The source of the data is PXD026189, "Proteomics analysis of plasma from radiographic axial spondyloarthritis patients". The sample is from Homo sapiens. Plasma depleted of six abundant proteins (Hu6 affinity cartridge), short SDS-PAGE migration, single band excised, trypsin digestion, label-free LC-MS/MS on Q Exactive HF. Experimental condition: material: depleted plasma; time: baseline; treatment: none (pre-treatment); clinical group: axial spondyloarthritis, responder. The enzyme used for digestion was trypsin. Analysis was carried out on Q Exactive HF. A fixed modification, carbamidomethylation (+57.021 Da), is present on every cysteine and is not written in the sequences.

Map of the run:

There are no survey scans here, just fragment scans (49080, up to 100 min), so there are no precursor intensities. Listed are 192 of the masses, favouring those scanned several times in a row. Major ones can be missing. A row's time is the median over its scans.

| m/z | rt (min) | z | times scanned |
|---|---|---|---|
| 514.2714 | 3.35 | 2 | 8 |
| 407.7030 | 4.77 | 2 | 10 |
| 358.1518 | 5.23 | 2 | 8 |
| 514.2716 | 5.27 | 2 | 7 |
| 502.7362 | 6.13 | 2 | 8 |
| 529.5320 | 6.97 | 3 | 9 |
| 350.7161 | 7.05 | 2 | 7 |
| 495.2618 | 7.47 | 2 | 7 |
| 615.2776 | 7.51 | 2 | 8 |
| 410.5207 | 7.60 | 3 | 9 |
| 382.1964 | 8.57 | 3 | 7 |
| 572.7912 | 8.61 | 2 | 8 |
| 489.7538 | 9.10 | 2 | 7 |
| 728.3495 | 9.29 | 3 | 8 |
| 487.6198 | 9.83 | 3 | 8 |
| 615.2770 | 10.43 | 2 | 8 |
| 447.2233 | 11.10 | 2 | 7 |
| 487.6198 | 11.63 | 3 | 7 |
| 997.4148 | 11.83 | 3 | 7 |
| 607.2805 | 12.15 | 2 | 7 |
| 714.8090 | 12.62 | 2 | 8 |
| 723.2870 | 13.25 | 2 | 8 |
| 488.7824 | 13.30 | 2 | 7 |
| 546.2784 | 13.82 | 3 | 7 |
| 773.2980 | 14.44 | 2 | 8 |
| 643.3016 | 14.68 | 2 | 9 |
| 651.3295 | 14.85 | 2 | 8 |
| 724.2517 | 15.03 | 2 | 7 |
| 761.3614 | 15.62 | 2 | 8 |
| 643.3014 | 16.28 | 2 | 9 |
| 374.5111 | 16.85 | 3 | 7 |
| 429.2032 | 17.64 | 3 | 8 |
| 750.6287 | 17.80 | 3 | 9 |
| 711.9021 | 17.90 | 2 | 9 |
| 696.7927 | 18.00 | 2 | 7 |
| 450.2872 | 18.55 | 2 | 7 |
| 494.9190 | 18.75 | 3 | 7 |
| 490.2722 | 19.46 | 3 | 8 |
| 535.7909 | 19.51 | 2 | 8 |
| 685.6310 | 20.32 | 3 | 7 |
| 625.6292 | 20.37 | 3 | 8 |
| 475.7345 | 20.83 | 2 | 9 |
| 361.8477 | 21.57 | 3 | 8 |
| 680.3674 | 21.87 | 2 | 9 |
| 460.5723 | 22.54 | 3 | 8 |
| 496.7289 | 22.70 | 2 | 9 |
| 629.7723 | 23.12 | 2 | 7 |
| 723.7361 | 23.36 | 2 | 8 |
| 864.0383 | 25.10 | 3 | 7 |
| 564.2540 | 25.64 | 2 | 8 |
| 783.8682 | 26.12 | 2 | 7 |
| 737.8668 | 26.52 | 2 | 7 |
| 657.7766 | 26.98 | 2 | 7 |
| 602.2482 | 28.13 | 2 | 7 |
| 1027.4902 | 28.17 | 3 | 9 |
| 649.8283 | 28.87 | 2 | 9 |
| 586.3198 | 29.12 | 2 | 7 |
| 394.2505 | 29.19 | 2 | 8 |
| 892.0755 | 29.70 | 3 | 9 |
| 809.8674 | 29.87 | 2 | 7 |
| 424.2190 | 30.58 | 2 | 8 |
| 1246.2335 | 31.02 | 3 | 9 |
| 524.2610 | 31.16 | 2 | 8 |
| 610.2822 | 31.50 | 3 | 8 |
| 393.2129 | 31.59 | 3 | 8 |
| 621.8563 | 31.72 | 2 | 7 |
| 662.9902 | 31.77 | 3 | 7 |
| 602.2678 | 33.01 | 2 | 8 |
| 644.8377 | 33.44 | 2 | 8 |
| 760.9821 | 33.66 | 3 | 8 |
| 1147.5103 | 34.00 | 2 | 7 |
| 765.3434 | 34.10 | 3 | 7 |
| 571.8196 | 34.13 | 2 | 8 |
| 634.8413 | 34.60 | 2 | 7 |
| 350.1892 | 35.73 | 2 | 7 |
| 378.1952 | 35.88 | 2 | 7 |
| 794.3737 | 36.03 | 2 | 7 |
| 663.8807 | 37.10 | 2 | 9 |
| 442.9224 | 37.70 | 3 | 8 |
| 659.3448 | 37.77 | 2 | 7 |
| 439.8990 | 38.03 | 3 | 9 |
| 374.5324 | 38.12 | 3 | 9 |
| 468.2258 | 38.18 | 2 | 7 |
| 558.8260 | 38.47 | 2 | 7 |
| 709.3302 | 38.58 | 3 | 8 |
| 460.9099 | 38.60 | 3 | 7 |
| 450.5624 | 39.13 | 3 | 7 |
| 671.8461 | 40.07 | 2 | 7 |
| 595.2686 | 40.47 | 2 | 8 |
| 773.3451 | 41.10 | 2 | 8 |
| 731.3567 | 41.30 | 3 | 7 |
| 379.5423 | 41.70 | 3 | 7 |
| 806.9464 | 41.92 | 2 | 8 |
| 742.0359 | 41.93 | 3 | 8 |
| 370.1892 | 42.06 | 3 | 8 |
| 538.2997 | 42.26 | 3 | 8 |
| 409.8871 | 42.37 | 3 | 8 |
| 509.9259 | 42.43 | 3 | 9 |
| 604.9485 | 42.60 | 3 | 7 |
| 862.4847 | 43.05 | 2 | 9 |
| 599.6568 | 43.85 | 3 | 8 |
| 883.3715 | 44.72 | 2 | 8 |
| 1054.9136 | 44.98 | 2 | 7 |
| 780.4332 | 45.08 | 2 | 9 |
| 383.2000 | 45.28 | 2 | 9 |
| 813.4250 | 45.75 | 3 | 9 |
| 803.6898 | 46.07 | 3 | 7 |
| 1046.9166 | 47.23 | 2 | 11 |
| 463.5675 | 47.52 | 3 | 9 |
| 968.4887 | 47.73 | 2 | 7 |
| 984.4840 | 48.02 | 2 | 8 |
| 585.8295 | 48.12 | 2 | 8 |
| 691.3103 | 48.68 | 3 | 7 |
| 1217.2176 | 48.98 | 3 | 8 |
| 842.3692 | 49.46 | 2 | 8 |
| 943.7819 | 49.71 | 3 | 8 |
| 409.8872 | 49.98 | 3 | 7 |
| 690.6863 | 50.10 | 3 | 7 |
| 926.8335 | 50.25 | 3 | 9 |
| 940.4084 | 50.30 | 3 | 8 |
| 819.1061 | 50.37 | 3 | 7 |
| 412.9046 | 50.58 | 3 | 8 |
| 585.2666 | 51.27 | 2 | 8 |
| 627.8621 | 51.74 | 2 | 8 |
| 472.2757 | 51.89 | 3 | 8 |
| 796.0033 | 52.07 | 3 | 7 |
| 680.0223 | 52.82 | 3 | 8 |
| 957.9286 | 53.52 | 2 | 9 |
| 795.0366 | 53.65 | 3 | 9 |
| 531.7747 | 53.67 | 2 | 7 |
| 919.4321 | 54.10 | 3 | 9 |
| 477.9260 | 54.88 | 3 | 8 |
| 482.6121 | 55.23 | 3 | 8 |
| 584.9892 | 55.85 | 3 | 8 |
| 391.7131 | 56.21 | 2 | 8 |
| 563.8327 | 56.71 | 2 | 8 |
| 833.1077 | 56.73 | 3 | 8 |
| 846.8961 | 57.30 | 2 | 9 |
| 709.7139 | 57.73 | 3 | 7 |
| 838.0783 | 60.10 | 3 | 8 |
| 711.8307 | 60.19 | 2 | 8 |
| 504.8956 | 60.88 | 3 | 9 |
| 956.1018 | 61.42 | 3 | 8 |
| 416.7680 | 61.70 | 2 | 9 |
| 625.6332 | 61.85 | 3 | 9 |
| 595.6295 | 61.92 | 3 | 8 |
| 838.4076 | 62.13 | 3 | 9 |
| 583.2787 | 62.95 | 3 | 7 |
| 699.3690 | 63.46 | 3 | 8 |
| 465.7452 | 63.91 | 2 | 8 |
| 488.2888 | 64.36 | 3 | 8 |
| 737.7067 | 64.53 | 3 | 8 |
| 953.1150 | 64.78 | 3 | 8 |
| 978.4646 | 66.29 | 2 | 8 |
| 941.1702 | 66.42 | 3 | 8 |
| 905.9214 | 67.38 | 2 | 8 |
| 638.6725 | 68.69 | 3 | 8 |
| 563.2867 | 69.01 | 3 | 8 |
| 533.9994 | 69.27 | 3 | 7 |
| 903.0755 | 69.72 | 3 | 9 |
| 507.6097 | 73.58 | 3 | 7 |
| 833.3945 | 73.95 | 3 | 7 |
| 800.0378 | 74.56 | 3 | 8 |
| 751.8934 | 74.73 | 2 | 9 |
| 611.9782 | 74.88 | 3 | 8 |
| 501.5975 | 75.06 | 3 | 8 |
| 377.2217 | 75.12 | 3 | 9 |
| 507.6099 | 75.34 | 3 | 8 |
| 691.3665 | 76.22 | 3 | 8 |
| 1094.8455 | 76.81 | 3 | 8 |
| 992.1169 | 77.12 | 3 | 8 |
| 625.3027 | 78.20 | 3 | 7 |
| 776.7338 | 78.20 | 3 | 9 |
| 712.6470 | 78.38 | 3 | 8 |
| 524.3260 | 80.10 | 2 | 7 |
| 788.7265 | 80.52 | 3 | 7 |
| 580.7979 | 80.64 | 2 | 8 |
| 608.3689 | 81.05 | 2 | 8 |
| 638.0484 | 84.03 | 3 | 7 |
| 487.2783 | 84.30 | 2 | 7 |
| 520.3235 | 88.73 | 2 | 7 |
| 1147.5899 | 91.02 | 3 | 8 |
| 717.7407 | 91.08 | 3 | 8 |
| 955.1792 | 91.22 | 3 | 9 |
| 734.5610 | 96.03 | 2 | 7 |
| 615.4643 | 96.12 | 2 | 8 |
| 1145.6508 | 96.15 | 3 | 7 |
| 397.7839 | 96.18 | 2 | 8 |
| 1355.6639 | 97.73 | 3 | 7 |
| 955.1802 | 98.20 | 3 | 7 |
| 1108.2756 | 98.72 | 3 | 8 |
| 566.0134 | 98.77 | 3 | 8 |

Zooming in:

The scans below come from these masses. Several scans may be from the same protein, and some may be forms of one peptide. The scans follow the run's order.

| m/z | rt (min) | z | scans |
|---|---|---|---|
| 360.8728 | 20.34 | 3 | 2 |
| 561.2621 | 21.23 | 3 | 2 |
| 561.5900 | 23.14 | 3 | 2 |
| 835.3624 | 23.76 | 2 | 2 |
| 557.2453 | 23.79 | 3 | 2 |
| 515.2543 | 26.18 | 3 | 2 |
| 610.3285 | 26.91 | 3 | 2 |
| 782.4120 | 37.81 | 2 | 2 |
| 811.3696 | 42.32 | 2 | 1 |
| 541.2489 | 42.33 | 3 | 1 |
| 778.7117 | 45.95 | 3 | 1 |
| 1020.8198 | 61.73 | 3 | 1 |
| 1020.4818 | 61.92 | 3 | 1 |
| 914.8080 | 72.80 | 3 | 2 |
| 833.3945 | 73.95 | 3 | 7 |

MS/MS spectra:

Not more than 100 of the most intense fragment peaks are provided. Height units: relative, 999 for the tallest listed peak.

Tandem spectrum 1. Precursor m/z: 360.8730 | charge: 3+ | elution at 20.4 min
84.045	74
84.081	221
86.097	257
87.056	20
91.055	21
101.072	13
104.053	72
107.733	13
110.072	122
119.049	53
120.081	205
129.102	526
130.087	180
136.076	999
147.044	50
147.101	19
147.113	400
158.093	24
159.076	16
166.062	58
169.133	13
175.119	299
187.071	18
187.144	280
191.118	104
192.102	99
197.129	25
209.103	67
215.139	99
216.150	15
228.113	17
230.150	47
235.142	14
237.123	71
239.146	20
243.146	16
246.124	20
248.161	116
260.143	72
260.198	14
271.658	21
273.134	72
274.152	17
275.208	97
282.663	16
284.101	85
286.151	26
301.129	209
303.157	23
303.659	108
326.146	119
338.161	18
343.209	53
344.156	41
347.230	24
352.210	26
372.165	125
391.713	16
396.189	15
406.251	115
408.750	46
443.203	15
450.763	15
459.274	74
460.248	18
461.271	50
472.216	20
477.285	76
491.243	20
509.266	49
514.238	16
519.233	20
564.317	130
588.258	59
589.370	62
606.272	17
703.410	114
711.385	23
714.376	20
Marked peaks: 147.113 is y(1)+ +K, 260.198 is y(2)+ +L, 347.230 is y(3)+ +S, 461.271 is y(4)+ +N, 589.370 is y(5)+ +K, 703.410 is y(6)+ +N, 352.210 is y(6)++, 235.142 is y(6)+++, 408.750 is y(7)++ +L, 459.274 is y(8)++ +T, 129.102 is y(1)-H2O+, 130.087 is y(1)-NH3+, 343.209 is y(6)-H2O++, 450.763 is y(8)-NH3++, 237.123 is a(2)+, 84.081 is imm(K-NH3), 86.097 is imm(L/I), 87.056 is imm(N), 136.076 is imm(Y)
Sequence: YTLNKNSLK
ID confidence: 99%
Protein: Apolipoprotein B-100 (APOB, P04114)

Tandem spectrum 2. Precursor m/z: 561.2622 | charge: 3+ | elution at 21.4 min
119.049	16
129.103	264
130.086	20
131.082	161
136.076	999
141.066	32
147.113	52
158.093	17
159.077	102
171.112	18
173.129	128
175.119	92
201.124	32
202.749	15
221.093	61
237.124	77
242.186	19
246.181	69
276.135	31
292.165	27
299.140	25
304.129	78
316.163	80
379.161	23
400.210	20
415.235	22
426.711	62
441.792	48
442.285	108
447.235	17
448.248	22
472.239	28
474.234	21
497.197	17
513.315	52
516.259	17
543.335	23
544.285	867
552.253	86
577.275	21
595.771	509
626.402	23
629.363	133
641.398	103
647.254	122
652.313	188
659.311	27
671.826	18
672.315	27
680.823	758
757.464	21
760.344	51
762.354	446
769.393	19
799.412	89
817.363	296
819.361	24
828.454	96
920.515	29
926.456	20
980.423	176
Marked peaks: 175.119 is y(1)+ +R, 447.235 is y(4)+ +NTG, 544.285 is y(5)+ +P, 659.311 is y(6)+ +D, 472.239 is y(8)++ +QR, 552.253 is y(9)++ +C, 595.771 is y(10)++ +S, 652.313 is y(11)++ +L, 680.823 is y(12)++ +G, 762.354 is y(13)++ +Y, 159.077 is b(2)+ +GT, 379.161 is b(4)+ +YG, 158.093 is y(1)-NH3+, 316.163 is y(3)-NH3+, 672.315 is y(12)-NH3++, 141.066 is b(2)-H2O+, 304.129 is b(3)-H2O+, 474.234 is b(5)-H2O+, 131.082 is a(2)+, 171.112 is int. GL, 173.129 is int. LS-CO, 201.124 is int. LS, 221.093 is int. YG, 136.076 is imm(Y)
Sequence: GTYGLSCQRDPNTGR
ID confidence: 99%
Protein: Apolipoprotein B-100 (APOB, P04114)

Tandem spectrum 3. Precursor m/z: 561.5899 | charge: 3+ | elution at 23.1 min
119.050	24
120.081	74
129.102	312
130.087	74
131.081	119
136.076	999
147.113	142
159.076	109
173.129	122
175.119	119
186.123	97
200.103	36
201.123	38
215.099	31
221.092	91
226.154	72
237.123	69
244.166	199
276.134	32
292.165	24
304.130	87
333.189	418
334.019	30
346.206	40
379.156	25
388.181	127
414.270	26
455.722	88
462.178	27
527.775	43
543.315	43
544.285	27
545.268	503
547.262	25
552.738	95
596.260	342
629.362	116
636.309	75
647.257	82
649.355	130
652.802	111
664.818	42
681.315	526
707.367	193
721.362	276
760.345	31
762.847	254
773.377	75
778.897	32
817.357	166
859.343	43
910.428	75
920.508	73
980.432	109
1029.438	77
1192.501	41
Against scan 2, the neutral mass is about 0.98 Da heavier. The peaks in common include scan 2's b(2)+, b(4)+ and y(1)+. Shifted by that mass, divided by the ion's charge: that scan's y(5)+ to 545.268, y(9)++ to 552.738, y(10)++ to 596.260, y(11)++ to 652.802, y(12)++ to 681.315.
Marked peaks: 175.119 is y(1)+ +R, 333.189 is y(3)+ +TG, 545.268 is y(5)+ +PN(+0.98), 552.738 is y(9)++, 596.260 is y(10)++ +S, 652.802 is y(11)++ +L, 681.315 is y(12)++ +G, 762.847 is y(13)++ +Y, 159.076 is b(2)+ +GT, 379.156 is b(4)+ +YG, 304.130 is b(3)-H2O+, 131.081 is a(2)+, 173.129 is int. LS-CO, 201.123 is int. LS, 221.092 is int. YG, 136.076 is imm(Y)
Sequence: GTYGLSCQRDPN(+0.98)TGR
ID confidence: 95%
Protein: Apolipoprotein B-100 (APOB, P04114)

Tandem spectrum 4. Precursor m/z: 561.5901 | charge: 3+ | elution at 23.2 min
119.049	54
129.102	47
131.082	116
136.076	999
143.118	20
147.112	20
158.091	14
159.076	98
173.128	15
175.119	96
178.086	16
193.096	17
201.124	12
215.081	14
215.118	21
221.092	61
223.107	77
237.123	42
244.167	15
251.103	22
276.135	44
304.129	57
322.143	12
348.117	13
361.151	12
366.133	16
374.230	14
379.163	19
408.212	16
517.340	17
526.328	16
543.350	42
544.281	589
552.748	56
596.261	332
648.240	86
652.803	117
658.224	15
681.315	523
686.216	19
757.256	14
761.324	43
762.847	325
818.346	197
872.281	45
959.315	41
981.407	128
The same precursor as scan 3 and at about the same time. A modification may sit on another residue here, which would move the fragments between the two sites. Shared peaks include that scan's b(2)+, b(4)+, y(1)+, y(9)++, y(10)++, y(11)++, y(12)++ and y(13)++.
Marked peaks: 175.119 is y(1)+ +R, 544.281 is y(5)+, 408.212 is y(7)++ +RD, 552.748 is y(9)++ +CQ(+0.98), 596.261 is y(10)++ +S, 652.803 is y(11)++ +L, 681.315 is y(12)++ +G, 762.847 is y(13)++ +Y, 159.076 is b(2)+ +GT, 322.143 is b(3)+ +Y, 379.163 is b(4)+ +G, 158.091 is y(1)-NH3+, 215.118 is y(2)-NH3+, 304.129 is b(3)-H2O+, 361.151 is b(4)-H2O+, 131.082 is a(2)+, 173.128 is int. LS-CO, 193.096 is int. YG-CO, 201.124 is int. LS, 221.092 is int. YG, 136.076 is imm(Y)
Sequence: GTYGLSCQ(+0.98)RDPNTGR
ID confidence: 98%
Protein: Apolipoprotein B-100 (APOB, P04114)

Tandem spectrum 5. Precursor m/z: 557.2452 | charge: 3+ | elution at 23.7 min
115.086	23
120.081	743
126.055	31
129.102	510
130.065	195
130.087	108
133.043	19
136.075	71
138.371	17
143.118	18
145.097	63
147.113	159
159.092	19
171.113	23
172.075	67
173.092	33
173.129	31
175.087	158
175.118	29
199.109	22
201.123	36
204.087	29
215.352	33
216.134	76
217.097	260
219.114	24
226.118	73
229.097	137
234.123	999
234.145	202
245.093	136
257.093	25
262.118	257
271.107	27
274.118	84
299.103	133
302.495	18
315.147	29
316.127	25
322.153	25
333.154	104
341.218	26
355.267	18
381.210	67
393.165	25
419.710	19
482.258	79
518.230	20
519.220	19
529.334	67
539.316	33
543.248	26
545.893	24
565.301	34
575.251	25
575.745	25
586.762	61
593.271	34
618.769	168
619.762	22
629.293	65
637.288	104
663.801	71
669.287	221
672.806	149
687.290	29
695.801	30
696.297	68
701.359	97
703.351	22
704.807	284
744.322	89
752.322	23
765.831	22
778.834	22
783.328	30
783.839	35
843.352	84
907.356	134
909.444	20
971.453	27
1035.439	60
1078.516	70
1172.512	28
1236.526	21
Marked peaks: 147.113 is y(1)+ +K, 234.145 is y(2)+ +S, 381.210 is y(3)+ +F, 482.258 is y(4)+ +T, 629.293 is y(5)+ +M(+15.99), 315.147 is y(5)++, 744.322 is y(6)+ +D, 907.356 is y(7)+ +M(+31.99), 1035.439 is y(8)+ +K, 518.230 is y(8)++, 575.251 is y(9)++ +N, 1236.526 is y(10)+ +S, 618.769 is y(10)++, 669.287 is y(11)++ +T, 704.807 is y(12)++ +A, 262.118 is b(2)+ +NF, 333.154 is b(3)+ +A, 129.102 is y(1)-H2O+, 130.087 is y(1)-NH3+, 216.134 is y(2)-H2O+, 843.352 is y(7)-CH4SO+, 971.453 is y(8)-CH4SO+, 543.248 is y(9)-CH4SO++, 586.762 is y(10)-CH4SO++, 637.288 is y(11)-CH4SO++, 672.806 is y(12)-CH4SO++, 695.801 is y(12)-H2O++, 696.297 is y(12)-NH3++, 245.093 is b(2)-NH3+, 316.127 is b(3)-NH3+, 234.123 is a(2)+, 145.097 is int. AT-CO, 173.092 is int. AT, 219.114 is int. FA, 120.081 is imm(F)
Sequence: NFATSNKM(+31.99)DM(+15.99)TFSK
ID confidence: 90%
Protein: Apolipoprotein B-100 (APOB, P04114)

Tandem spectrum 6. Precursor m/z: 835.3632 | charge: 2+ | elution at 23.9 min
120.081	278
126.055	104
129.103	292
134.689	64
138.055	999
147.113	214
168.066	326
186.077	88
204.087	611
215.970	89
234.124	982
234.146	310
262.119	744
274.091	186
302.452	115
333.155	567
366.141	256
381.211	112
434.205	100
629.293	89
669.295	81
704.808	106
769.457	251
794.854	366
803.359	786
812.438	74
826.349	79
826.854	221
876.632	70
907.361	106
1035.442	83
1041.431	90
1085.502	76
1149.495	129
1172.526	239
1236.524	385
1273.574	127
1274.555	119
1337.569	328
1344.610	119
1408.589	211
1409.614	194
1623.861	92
The same neutral mass as scan 5, in a different charge state and at about the same time. Recurring here: scan 5's y(2)+, y(3)+, y(5)+, y(7)+, y(8)+, y(10)+, y(11)++ and y(12)++.
Marked peaks: 147.113 is y(1)+ +K, 234.146 is y(2)+ +S, 381.211 is y(3)+ +F, 629.293 is y(5)+ +M(+15.99)T, 907.361 is y(7)+ +M(+31.99)D, 1035.442 is y(8)+ +K, 1149.495 is y(9)+ +N, 1236.524 is y(10)+ +S, 1337.569 is y(11)+ +T, 669.295 is y(11)++, 1408.589 is y(12)+ +A, 704.808 is y(12)++, 262.119 is b(2)+ +NF, 333.155 is b(3)+ +A, 434.205 is b(4)+ +T, 1041.431 is b(9)+, 129.103 is y(1)-H2O+, 1172.526 is y(10)-CH4SO+, 1273.574 is y(11)-CH4SO+, 1344.610 is y(12)-CH4SO+, 234.124 is a(2)+, 803.359 is precursor-CH4SO++, 826.349 is precursor-H2O++, 826.854 is precursor-NH3++, 120.081 is imm(F)
Sequence: NFATSNKM(+31.99)DM(+15.99)TFSK
ID confidence: 90%
Protein: Apolipoprotein B-100 (APOB, P04114)

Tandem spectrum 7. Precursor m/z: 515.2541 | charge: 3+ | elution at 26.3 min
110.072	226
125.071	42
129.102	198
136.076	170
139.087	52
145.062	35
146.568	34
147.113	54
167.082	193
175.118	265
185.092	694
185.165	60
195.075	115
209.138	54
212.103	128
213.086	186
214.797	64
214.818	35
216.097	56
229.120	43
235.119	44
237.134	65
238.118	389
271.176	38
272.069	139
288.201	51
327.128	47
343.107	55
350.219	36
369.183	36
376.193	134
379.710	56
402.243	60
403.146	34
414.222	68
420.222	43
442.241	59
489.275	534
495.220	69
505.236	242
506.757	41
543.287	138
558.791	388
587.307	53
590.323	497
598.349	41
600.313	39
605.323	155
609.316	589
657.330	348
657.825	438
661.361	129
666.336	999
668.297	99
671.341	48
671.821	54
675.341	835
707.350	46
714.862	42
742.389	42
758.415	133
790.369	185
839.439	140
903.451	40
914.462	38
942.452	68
Marked peaks: 175.118 is y(1)+ +R, 288.201 is y(2)+ +L, 402.243 is y(3)+ +N, 489.275 is y(4)+ +S, 675.341 is y(6)+ +GE, 790.369 is y(7)+ +N(+0.98), 903.451 is y(8)+ +L, 558.791 is y(10)++ +GR, 609.316 is y(11)++ +T, 666.336 is y(12)++ +N, 714.862 is y(13)++ +P, 213.086 is b(2)+ +DP, 327.128 is b(3)+ +N, 271.176 is y(2)-NH3+, 600.313 is y(5)-H2O+, 657.330 is y(6)-H2O+, 657.825 is y(12)-NH3++, 195.075 is b(2)-H2O+, 369.183 is b(7)-NH3++, 185.092 is a(2)+, 212.103 is int. PN, 216.097 is int. NT, 229.120 is int. LN(+0.98), 442.241 is int. GRLN(+0.98)
Sequence: DPNTGRLN(+0.98)GESNLR
ID confidence: 99%
Protein: Apolipoprotein B-100 (APOB, P04114)

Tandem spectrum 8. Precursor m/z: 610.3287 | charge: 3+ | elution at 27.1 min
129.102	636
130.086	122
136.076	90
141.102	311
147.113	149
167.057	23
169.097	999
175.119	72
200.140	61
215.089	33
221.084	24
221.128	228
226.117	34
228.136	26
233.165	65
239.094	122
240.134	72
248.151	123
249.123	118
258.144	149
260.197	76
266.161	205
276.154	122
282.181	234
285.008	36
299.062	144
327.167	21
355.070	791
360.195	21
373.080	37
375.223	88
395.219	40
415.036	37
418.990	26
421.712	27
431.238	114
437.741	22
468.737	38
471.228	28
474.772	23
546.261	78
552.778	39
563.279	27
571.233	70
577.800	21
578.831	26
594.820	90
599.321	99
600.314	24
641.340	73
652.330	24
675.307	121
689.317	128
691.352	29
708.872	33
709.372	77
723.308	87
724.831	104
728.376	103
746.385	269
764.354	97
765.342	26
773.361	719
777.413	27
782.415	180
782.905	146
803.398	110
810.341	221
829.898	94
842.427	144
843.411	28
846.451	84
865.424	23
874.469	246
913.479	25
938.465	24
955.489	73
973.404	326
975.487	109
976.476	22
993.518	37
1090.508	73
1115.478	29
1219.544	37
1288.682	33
Marked peaks: 147.113 is y(1)+ +K, 276.154 is y(2)+ +E, 375.223 is y(3)+ +V, 599.321 is y(5)+ +SH, 746.385 is y(6)+ +F, 874.469 is y(7)+ +K, 437.741 is y(7)++, 594.820 is y(10)++ +SNI, 652.330 is y(11)++ +D, 708.872 is y(12)++ +L, 782.415 is y(13)++ +F, 846.451 is y(14)++ +K, 266.161 is b(2)+ +HK, 641.340 is b(5)+ +FLD, 728.376 is b(6)+ +S, 842.427 is b(7)+ +N, 421.712 is b(7)++, 955.489 is b(8)+ +I, 777.413 is b(13)++, 129.102 is y(1)-H2O+, 130.086 is y(1)-NH3+, 258.144 is y(2)-H2O+, 248.151 is b(2)-H2O+, 395.219 is b(3)-H2O+, 938.465 is b(8)-NH3+
Sequence: HKFLDSNIKFSHVEK
ID confidence: 99%
Protein: Apolipoprotein B-100 (APOB, P04114)
Probably co-isolated: TFYSCTTEGR, charge 2, m/z 611.26; its peaks: 175.119 is y(1)+, 249.123 is b(2)+, 563.279 is y(5)+, 723.308 is y(6)+, 810.341 is y(7)+, 973.404 is y(8)+

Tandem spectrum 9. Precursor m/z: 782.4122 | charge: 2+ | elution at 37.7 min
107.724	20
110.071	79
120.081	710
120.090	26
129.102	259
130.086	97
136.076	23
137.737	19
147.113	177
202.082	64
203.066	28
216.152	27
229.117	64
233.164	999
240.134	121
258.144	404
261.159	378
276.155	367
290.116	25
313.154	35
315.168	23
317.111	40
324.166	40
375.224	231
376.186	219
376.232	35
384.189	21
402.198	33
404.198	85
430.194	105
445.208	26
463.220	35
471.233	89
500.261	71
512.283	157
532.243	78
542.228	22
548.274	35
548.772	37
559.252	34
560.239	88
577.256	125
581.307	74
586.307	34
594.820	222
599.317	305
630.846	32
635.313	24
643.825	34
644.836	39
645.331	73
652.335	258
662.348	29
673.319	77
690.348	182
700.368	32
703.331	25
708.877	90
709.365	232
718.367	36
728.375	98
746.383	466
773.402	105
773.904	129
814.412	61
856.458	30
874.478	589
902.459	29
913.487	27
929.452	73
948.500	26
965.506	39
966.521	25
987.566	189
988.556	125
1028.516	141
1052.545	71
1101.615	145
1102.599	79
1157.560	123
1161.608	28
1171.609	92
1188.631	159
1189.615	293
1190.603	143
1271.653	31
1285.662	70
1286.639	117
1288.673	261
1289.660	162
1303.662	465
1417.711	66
Against scan 8, the neutral mass is about 265.15 Da lighter. Recurring here: that scan's y(2)+, y(3)+, y(5)+, y(6)+, y(7)+, y(10)++, y(11)++ and y(12)++. Shifted by that mass, divided by the ion's charge: that scan's b(5)+ to 376.186 (b(3)+ here), b(6)+ to 463.220 (b(4)+ here), b(8)+ to 690.348 (b(6)+ here), b(13)++ to 644.836 (b(11)++ here).
Marked peaks: 147.113 is y(1)+ +K, 276.155 is y(2)+ +E, 375.224 is y(3)+ +V, 512.283 is y(4)+ +H, 599.317 is y(5)+ +S, 746.383 is y(6)+ +F, 874.478 is y(7)+ +K, 987.566 is y(8)+ +I, 1101.615 is y(9)+ +N, 1188.631 is y(10)+ +S, 594.820 is y(10)++, 1303.662 is y(11)+ +D, 652.335 is y(11)++, 708.877 is y(12)++ +L, 261.159 is b(2)+ +FL, 376.186 is b(3)+ +D, 463.220 is b(4)+ +S, 577.256 is b(5)+ +N, 690.348 is b(6)+ +I, 965.506 is b(8)+ +KF, 1052.545 is b(9)+ +S, 1189.615 is b(10)+ +H, 1288.673 is b(11)+ +V, 644.836 is b(11)++, 1417.711 is b(12)+ +E, 709.365 is b(12)++, 129.102 is y(1)-H2O+, 130.086 is y(1)-NH3+, 258.144 is y(2)-H2O+, 581.307 is y(5)-H2O+, 728.375 is y(6)-H2O+, 856.458 is y(7)-H2O+, 1285.662 is y(11)-H2O+, 1286.639 is y(11)-NH3+, 643.825 is y(11)-NH3++, 700.368 is y(12)-NH3++, 445.208 is b(4)-H2O+, 559.252 is b(5)-H2O+, 560.239 is b(5)-NH3+, 673.319 is b(6)-NH3+, 948.500 is b(8)-NH3+, 1171.609 is b(10)-H2O+, 586.307 is b(10)-H2O++, 1271.653 is b(11)-NH3+, 233.164 is a(2)+, 662.348 is a(6)+, 1161.608 is a(10)+, 773.402 is precursor-H2O++, 773.904 is precursor-NH3++, 202.082 is int. SN, 203.066 is int. DS, 229.117 is int. LD, 315.168 is int. SNI, 317.111 is int. DSN, 324.166 is int. SHV, 430.194 is int. LDSN, 471.233 is int. FSHV, 500.261 is int. KFSH, 110.071 is imm(H), 120.081 is imm(F)
Sequence: FLDSNIKFSHVEK
ID confidence: 99%
Protein: Apolipoprotein B-100 (APOB, P04114)

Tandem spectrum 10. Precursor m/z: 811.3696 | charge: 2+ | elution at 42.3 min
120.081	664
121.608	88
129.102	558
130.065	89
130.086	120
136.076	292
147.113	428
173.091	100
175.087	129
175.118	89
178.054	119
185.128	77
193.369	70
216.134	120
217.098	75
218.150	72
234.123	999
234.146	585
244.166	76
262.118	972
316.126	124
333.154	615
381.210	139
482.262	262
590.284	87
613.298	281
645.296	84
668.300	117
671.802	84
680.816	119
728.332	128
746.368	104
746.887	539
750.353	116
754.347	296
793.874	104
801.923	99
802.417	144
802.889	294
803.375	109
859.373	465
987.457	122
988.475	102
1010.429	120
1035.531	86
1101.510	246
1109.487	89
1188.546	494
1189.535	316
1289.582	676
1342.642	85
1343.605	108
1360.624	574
Relative to scan 6, the neutral mass is about 47.99 Da lighter. Shared peaks include scan 6's b(2)+, b(3)+, y(1)+, y(2)+ and y(3)+. Shifted by that mass: scan 6's y(7)+ to 859.373, y(8)+ to 987.457, y(9)+ to 1101.510, y(10)+ to 1188.546, y(11)+ to 1289.582.
Marked peaks: 147.113 is y(1)+ +K, 234.146 is y(2)+ +S, 381.210 is y(3)+ +F, 482.262 is y(4)+ +T, 613.298 is y(5)+ +M, 728.332 is y(6)+ +D, 859.373 is y(7)+ +M, 987.457 is y(8)+ +K, 1101.510 is y(9)+ +N, 1188.546 is y(10)+ +S, 1289.582 is y(11)+ +T, 645.296 is y(11)++, 1360.624 is y(12)+ +A, 680.816 is y(12)++, 754.347 is y(13)++ +F, 262.118 is b(2)+ +NF, 333.154 is b(3)+ +A, 129.102 is y(1)-H2O+, 130.086 is y(1)-NH3+, 216.134 is y(2)-H2O+, 1343.605 is y(12)-NH3+, 671.802 is y(12)-H2O++, 316.126 is b(3)-NH3+, 234.123 is a(2)+, 173.091 is int. AT, 120.081 is imm(F)
Sequence: NFATSNKMDMTFSK
ID confidence: 99%
Protein: Apolipoprotein B-100 (APOB, P04114)

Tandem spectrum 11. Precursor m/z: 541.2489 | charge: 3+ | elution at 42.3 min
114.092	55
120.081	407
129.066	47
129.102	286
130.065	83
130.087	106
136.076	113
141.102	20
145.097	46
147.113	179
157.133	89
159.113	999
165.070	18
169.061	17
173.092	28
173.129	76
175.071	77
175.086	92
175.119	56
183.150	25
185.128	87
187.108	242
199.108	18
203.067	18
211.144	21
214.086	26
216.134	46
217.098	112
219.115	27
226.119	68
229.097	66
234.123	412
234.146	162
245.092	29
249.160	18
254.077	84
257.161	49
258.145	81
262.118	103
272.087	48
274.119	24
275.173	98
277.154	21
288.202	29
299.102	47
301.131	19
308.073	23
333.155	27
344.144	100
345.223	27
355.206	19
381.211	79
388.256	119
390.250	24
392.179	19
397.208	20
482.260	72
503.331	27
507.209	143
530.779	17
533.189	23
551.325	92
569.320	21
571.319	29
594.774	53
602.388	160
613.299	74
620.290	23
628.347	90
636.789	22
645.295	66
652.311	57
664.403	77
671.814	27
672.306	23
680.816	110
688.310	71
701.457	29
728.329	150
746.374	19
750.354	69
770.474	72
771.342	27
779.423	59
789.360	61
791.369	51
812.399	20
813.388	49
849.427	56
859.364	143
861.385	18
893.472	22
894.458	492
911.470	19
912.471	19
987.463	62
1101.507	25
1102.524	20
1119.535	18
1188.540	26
Same neutral mass as scan 10, in a different charge state and at about the same time. The peaks in common include scan 10's y(5)+, y(6)+, y(7)+, y(8)+, y(9)+, y(10)+, y(11)++ and y(12)++.
Marked peaks: 147.113 is y(1)+ +K, 234.146 is y(2)+ +S, 381.211 is y(3)+ +F, 482.260 is y(4)+ +T, 613.299 is y(5)+ +M, 728.329 is y(6)+ +D, 859.364 is y(7)+ +M, 987.463 is y(8)+ +K, 1101.507 is y(9)+ +N, 1188.540 is y(10)+ +S, 594.774 is y(10)++, 645.295 is y(11)++ +T, 680.816 is y(12)++ +A, 262.118 is b(2)+ +NF, 333.155 is b(3)+ +A, 129.102 is y(1)-H2O+, 130.087 is y(1)-NH3+, 216.134 is y(2)-H2O+, 636.789 is y(11)-NH3++, 671.814 is y(12)-H2O++, 672.306 is y(12)-NH3++, 245.092 is b(2)-NH3+, 234.123 is a(2)+, 120.081 is imm(F)
Sequence: NFATSNKMDMTFSK
ID confidence: 99%
Protein: Apolipoprotein B-100 (APOB, P04114)

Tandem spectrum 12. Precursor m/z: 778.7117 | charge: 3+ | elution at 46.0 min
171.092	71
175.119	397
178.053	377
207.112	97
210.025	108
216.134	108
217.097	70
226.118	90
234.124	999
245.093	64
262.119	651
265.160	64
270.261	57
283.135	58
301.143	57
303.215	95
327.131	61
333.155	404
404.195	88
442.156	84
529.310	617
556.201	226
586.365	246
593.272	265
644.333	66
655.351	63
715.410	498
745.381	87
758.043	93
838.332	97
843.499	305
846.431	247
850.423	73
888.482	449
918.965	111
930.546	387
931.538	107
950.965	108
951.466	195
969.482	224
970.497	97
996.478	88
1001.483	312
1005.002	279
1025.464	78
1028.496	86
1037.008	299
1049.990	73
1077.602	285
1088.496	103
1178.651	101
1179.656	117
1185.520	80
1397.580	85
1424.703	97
Compared with scan 5, the neutral mass is about 664.40 Da heavier. The peaks in common include that scan's b(2)+ and b(3)+. Shifted by that mass, divided by the ion's charge: that scan's y(8)++ to 850.423 (y(14)++ here), y(10)++ to 950.965 (y(16)++ here), y(11)++ to 1001.483 (y(17)++ here), y(12)++ to 1037.008 (y(18)++ here).
Marked peaks: 175.119 is y(1)+ +R, 586.365 is y(5)+, 715.410 is y(6)+ +Q(+0.98), 843.499 is y(7)+ +K, 930.546 is y(8)+ +S, 1077.602 is y(9)+ +F, 1178.651 is y(10)+ +T, 655.351 is y(11)++ +M, 1424.703 is y(12)+ +D, 850.423 is y(14)++ +KM(+15.99), 950.965 is y(16)++ +SN, 1001.483 is y(17)++ +T, 1037.008 is y(18)++ +A, 262.119 is b(2)+ +NF, 333.155 is b(3)+ +A, 918.965 is y(16)-CH4SO++, 1005.002 is y(18)-CH4SO++, 1028.496 is y(18)-NH3++, 245.093 is b(2)-NH3+, 234.124 is a(2)+, 216.134 is int. SK, 951.466 is y(16)++ isotope, 1179.656 is y(10)+ isotope
Sequence: NFATSNKM(+15.99)DMTFSKQ(+0.98)NALLR
ID confidence: 90%
Alternatives: NFATSNKMDM(+15.99)TFSKQ(+0.98)NALLR (10%)
Localization is not certain.
Protein: Apolipoprotein B-100 (APOB, P04114)

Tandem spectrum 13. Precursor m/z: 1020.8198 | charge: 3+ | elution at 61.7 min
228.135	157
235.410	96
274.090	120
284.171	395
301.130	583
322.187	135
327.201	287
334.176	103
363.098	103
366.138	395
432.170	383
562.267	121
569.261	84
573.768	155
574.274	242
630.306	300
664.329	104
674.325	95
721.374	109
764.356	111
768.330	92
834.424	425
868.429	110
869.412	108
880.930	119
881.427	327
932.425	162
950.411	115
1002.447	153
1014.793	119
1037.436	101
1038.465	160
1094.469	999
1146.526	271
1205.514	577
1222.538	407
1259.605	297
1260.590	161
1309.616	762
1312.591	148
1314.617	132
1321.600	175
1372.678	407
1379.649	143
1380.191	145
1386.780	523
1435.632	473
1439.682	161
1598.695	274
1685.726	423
Marked peaks: 284.171 is y(2)+ +HK, 562.267 is y(4)+ +YD, 764.356 is y(6)+ +TT, 950.411 is y(8)+ +GE, 1037.436 is y(9)+ +S, 1094.469 is y(10)+ +G, 1222.538 is y(11)+ +Q, 1321.600 is y(12)+ +V, 1435.632 is y(13)+ +N, 1598.695 is y(14)+ +Y, 1685.726 is y(15)+ +S, 301.130 is b(2)+ +YH, 432.170 is b(3)+ +M, 932.425 is b(8)+, 1146.526 is b(10)+ +VD, 573.768 is b(10)++, 1259.605 is b(11)+ +L, 630.306 is b(11)++, 1372.678 is b(12)+ +L, 1205.514 is y(11)-NH3+, 721.374 is b(13)-H2O++, 228.135 is int. VQ, 574.274 is b(10)++ isotope
Sequence: YHMKADSVVDLLSYNVQGSGETTYDHK at M+3
ID confidence: 99%
Protein: Apolipoprotein B-100 (APOB, P04114)

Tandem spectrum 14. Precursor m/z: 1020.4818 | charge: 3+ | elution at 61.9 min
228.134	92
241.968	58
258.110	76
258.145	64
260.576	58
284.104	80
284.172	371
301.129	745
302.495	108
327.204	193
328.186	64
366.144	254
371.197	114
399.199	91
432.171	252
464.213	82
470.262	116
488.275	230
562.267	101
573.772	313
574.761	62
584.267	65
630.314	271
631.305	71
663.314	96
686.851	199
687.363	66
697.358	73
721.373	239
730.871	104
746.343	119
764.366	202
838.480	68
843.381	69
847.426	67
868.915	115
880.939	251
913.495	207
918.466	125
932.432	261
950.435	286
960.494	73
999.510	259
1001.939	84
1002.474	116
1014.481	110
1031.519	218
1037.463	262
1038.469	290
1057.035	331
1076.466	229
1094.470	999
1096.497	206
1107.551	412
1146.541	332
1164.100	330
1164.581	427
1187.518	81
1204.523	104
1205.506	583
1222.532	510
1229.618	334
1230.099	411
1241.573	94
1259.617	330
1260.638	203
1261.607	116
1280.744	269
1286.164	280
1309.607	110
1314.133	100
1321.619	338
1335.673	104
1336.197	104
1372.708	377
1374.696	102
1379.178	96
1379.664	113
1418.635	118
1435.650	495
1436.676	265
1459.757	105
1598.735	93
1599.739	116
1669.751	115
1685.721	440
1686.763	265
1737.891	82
Marked peaks: 284.172 is y(2)+ +HK, 399.199 is y(3)+ +D, 562.267 is y(4)+ +Y, 663.314 is y(5)+ +T, 764.366 is y(6)+ +T, 950.435 is y(8)+ +GE, 1037.463 is y(9)+ +S, 1094.470 is y(10)+ +G, 1222.532 is y(11)+ +Q, 1321.619 is y(12)+ +V, 1435.650 is y(13)+ +N, 1598.735 is y(14)+ +Y, 1685.721 is y(15)+ +S, 843.381 is y(15)++, 1379.178 is y(25)++, 301.129 is b(2)+ +YH, 432.171 is b(3)+ +M, 631.305 is b(5)+ +KA, 746.343 is b(6)+ +D, 932.432 is b(8)+ +SV, 1031.519 is b(9)+ +V, 1146.541 is b(10)+ +D, 573.772 is b(10)++, 1259.617 is b(11)+ +L, 630.314 is b(11)++, 1372.708 is b(12)+ +L, 686.851 is b(12)++, 1459.757 is b(13)+ +S, 868.915 is b(15)++ +YN, 918.466 is b(16)++ +V, 1076.466 is y(10)-H2O+, 1204.523 is y(11)-H2O+, 1205.506 is y(11)-NH3+, 1418.635 is y(13)-NH3+, 1014.481 is b(9)-NH3+, 721.373 is b(13)-H2O++, 1002.474 is b(18)-NH3++, 228.134 is int. VQ, 1038.469 is y(9)+ isotope, 1599.739 is y(14)+ isotope
Sequence: YHMKADSVVDLLSYNVQGSGETTYDHK at M+2
ID confidence: 99%
Protein: Apolipoprotein B-100 (APOB, P04114)

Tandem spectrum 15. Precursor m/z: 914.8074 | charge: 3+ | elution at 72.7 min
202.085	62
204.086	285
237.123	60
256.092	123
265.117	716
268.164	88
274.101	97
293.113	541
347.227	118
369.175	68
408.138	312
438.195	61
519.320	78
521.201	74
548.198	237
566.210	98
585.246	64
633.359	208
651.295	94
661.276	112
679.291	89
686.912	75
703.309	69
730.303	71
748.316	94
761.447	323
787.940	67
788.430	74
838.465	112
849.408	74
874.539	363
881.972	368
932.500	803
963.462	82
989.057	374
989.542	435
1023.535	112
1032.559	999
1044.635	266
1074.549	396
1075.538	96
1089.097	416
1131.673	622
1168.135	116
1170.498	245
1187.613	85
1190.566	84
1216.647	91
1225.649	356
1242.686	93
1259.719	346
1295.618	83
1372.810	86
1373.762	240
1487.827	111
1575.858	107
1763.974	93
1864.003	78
Marked peaks: 347.227 is y(3)+ +SLK, 519.320 is y(5)+ +TA, 633.359 is y(6)+ +N, 761.447 is y(7)+ +K, 874.539 is y(8)+ +I, 1044.635 is y(10)+ +GI, 1131.673 is y(11)+ +S, 1259.719 is y(12)+ +Q, 1372.810 is y(13)+ +L, 686.912 is y(13)++, 1487.827 is y(14)+ +D, 787.940 is y(15)++ +S, 838.465 is y(16)++ +T, 881.972 is y(17)++ +S, 1864.003 is y(18)+ +T, 932.500 is y(18)++, 989.057 is y(19)++ +L, 1032.559 is y(20)++ +S, 1089.097 is y(21)++ +L, 1168.135 is y(23)++ +GT, 1225.649 is y(24)++ +D, 293.113 is b(2)+ +YE, 408.138 is b(3)+ +D, 566.210 is b(5)+ +GT, 679.291 is b(6)+ +L, 1242.686 is y(12)-NH3+, 1216.647 is y(24)-H2O++, 548.198 is b(5)-H2O+, 661.276 is b(6)-H2O+, 748.316 is b(7)-H2O+, 265.117 is a(2)+, 651.295 is a(6)+, 256.092 is int. DGT-H2O, 274.101 is int. DGT
Sequence: YEDGTLSLTSTSDLQSGIIKNTASLK
ID confidence: 99%
Protein: Apolipoprotein B-100 (APOB, P04114)

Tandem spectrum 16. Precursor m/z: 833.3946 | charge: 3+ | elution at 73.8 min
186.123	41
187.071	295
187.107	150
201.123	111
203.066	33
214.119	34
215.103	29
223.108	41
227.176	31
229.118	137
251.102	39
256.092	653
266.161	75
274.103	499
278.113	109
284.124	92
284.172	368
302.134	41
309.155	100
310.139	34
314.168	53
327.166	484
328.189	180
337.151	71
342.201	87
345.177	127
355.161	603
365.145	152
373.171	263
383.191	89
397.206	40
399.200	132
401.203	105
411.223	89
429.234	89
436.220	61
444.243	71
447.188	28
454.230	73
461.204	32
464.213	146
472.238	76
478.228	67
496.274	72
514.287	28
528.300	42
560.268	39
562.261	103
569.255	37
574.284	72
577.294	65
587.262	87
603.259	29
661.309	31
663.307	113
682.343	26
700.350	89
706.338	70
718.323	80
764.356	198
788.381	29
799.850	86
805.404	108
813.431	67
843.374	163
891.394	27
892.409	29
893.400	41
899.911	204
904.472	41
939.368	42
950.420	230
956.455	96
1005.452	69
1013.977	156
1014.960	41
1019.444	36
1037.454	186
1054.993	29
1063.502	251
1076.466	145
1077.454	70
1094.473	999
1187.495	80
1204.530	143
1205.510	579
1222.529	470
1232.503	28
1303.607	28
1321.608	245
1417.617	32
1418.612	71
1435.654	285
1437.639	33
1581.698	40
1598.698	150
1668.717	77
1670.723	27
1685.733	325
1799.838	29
Marked peaks: 284.172 is y(2)+ +HK, 399.200 is y(3)+ +D, 562.261 is y(4)+ +Y, 663.307 is y(5)+ +T, 764.356 is y(6)+ +T, 893.400 is y(7)+ +E, 950.420 is y(8)+ +G, 1037.454 is y(9)+ +S, 1094.473 is y(10)+ +G, 1222.529 is y(11)+ +Q, 1321.608 is y(12)+ +V, 661.309 is y(12)++, 1435.654 is y(13)+ +N, 718.323 is y(13)++, 1598.698 is y(14)+ +Y, 799.850 is y(14)++, 1685.733 is y(15)+ +S, 843.374 is y(15)++, 899.911 is y(16)++ +L, 956.455 is y(17)++ +L, 1013.977 is y(18)++ +D, 1063.502 is y(19)++ +V, 187.071 is b(2)+ +AD, 274.103 is b(3)+ +S, 373.171 is b(4)+ +V, 472.238 is b(5)+ +V, 587.262 is b(6)+ +D, 700.350 is b(7)+ +L, 813.431 is b(8)+ +L, 266.161 is y(2)-H2O+, 1019.444 is y(9)-H2O+, 1076.466 is y(10)-H2O+, 1077.454 is y(10)-NH3+, 1204.530 is y(11)-H2O+, 1205.510 is y(11)-NH3+, 603.259 is y(11)-NH3++, 1417.617 is y(13)-H2O+, 1418.612 is y(13)-NH3+, 1668.717 is y(15)-NH3+, 891.394 is y(16)-NH3++, 1005.452 is y(18)-NH3++, 1054.993 is y(19)-NH3++, 256.092 is b(3)-H2O+, 355.161 is b(4)-H2O+, 454.230 is b(5)-H2O+, 569.255 is b(6)-H2O+, 682.343 is b(7)-H2O+, 345.177 is a(4)+, 444.243 is a(5)+, 186.123 is int. NV-CO, 187.107 is int. SV, 201.123 is int. LS, 203.066 is int. DS, 214.119 is int. NV, 215.103 is int. VD, 223.108 is int. SY-CO, 227.176 is int. LL, 229.118 is int. DL, 251.102 is int. SY, 278.113 is int. YN, 284.124 is int. DSV-H2O, 302.134 is int. DSV, 314.168 is int. VVD, 342.201 is int. DLL, 365.145 is int. SYN, 401.203 is int. DSVV, 429.234 is int. DLLS, 464.213 is int. SYNV, 478.228 is int. LSYN
Sequence: ADSVVDLLSYNVQGSGETTYDHK
ID confidence: 99%
Protein: Apolipoprotein B-100 (APOB, P04114)

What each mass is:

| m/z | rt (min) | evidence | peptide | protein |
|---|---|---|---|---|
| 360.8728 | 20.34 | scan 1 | YTLNKNSLK | APOB |
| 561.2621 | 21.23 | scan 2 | GTYGLSCQRDPNTGR | APOB |
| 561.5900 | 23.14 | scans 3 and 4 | GTYGLSCQ(+0.98)RDPNTGR | APOB |
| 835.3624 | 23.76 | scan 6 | NFATSNKM(+31.99)DM(+15.99)TFSK | APOB |
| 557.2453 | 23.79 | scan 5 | NFATSNKM(+31.99)DM(+15.99)TFSK | APOB |
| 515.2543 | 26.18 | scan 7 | DPNTGRLN(+0.98)GESNLR | APOB |
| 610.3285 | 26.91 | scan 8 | HKFLDSNIKFSHVEK | APOB |
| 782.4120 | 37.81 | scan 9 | FLDSNIKFSHVEK | APOB |
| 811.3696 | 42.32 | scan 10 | NFATSNKMDMTFSK | APOB |
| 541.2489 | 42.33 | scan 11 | NFATSNKMDMTFSK | APOB |
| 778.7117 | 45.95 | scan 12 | NFATSNKM(+15.99)DMTFSKQ(+0.98)NALLR (site uncertain) | APOB |
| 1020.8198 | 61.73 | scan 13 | YHMKADSVVDLLSYNVQGSGETTYDHK at M+3 | APOB |
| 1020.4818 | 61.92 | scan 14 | YHMKADSVVDLLSYNVQGSGETTYDHK at M+2 | APOB |
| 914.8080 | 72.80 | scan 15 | YEDGTLSLTSTSDLQSGIIKNTASLK | APOB |
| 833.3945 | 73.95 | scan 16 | ADSVVDLLSYNVQGSGETTYDHK | APOB |

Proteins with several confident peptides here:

- Scans 1, 2, 3, 4, 5, 6, 7, 8, 9, 10, 11, 12, 13, 14, 15 and 16: 10 peptides of Apolipoprotein B-100 (APOB, P04114). These scans cover residues 1287-1295, 1389-1415, 1428-1442, 1499-1521, 1537-1562 and 1580-1599 of its 4563 residues.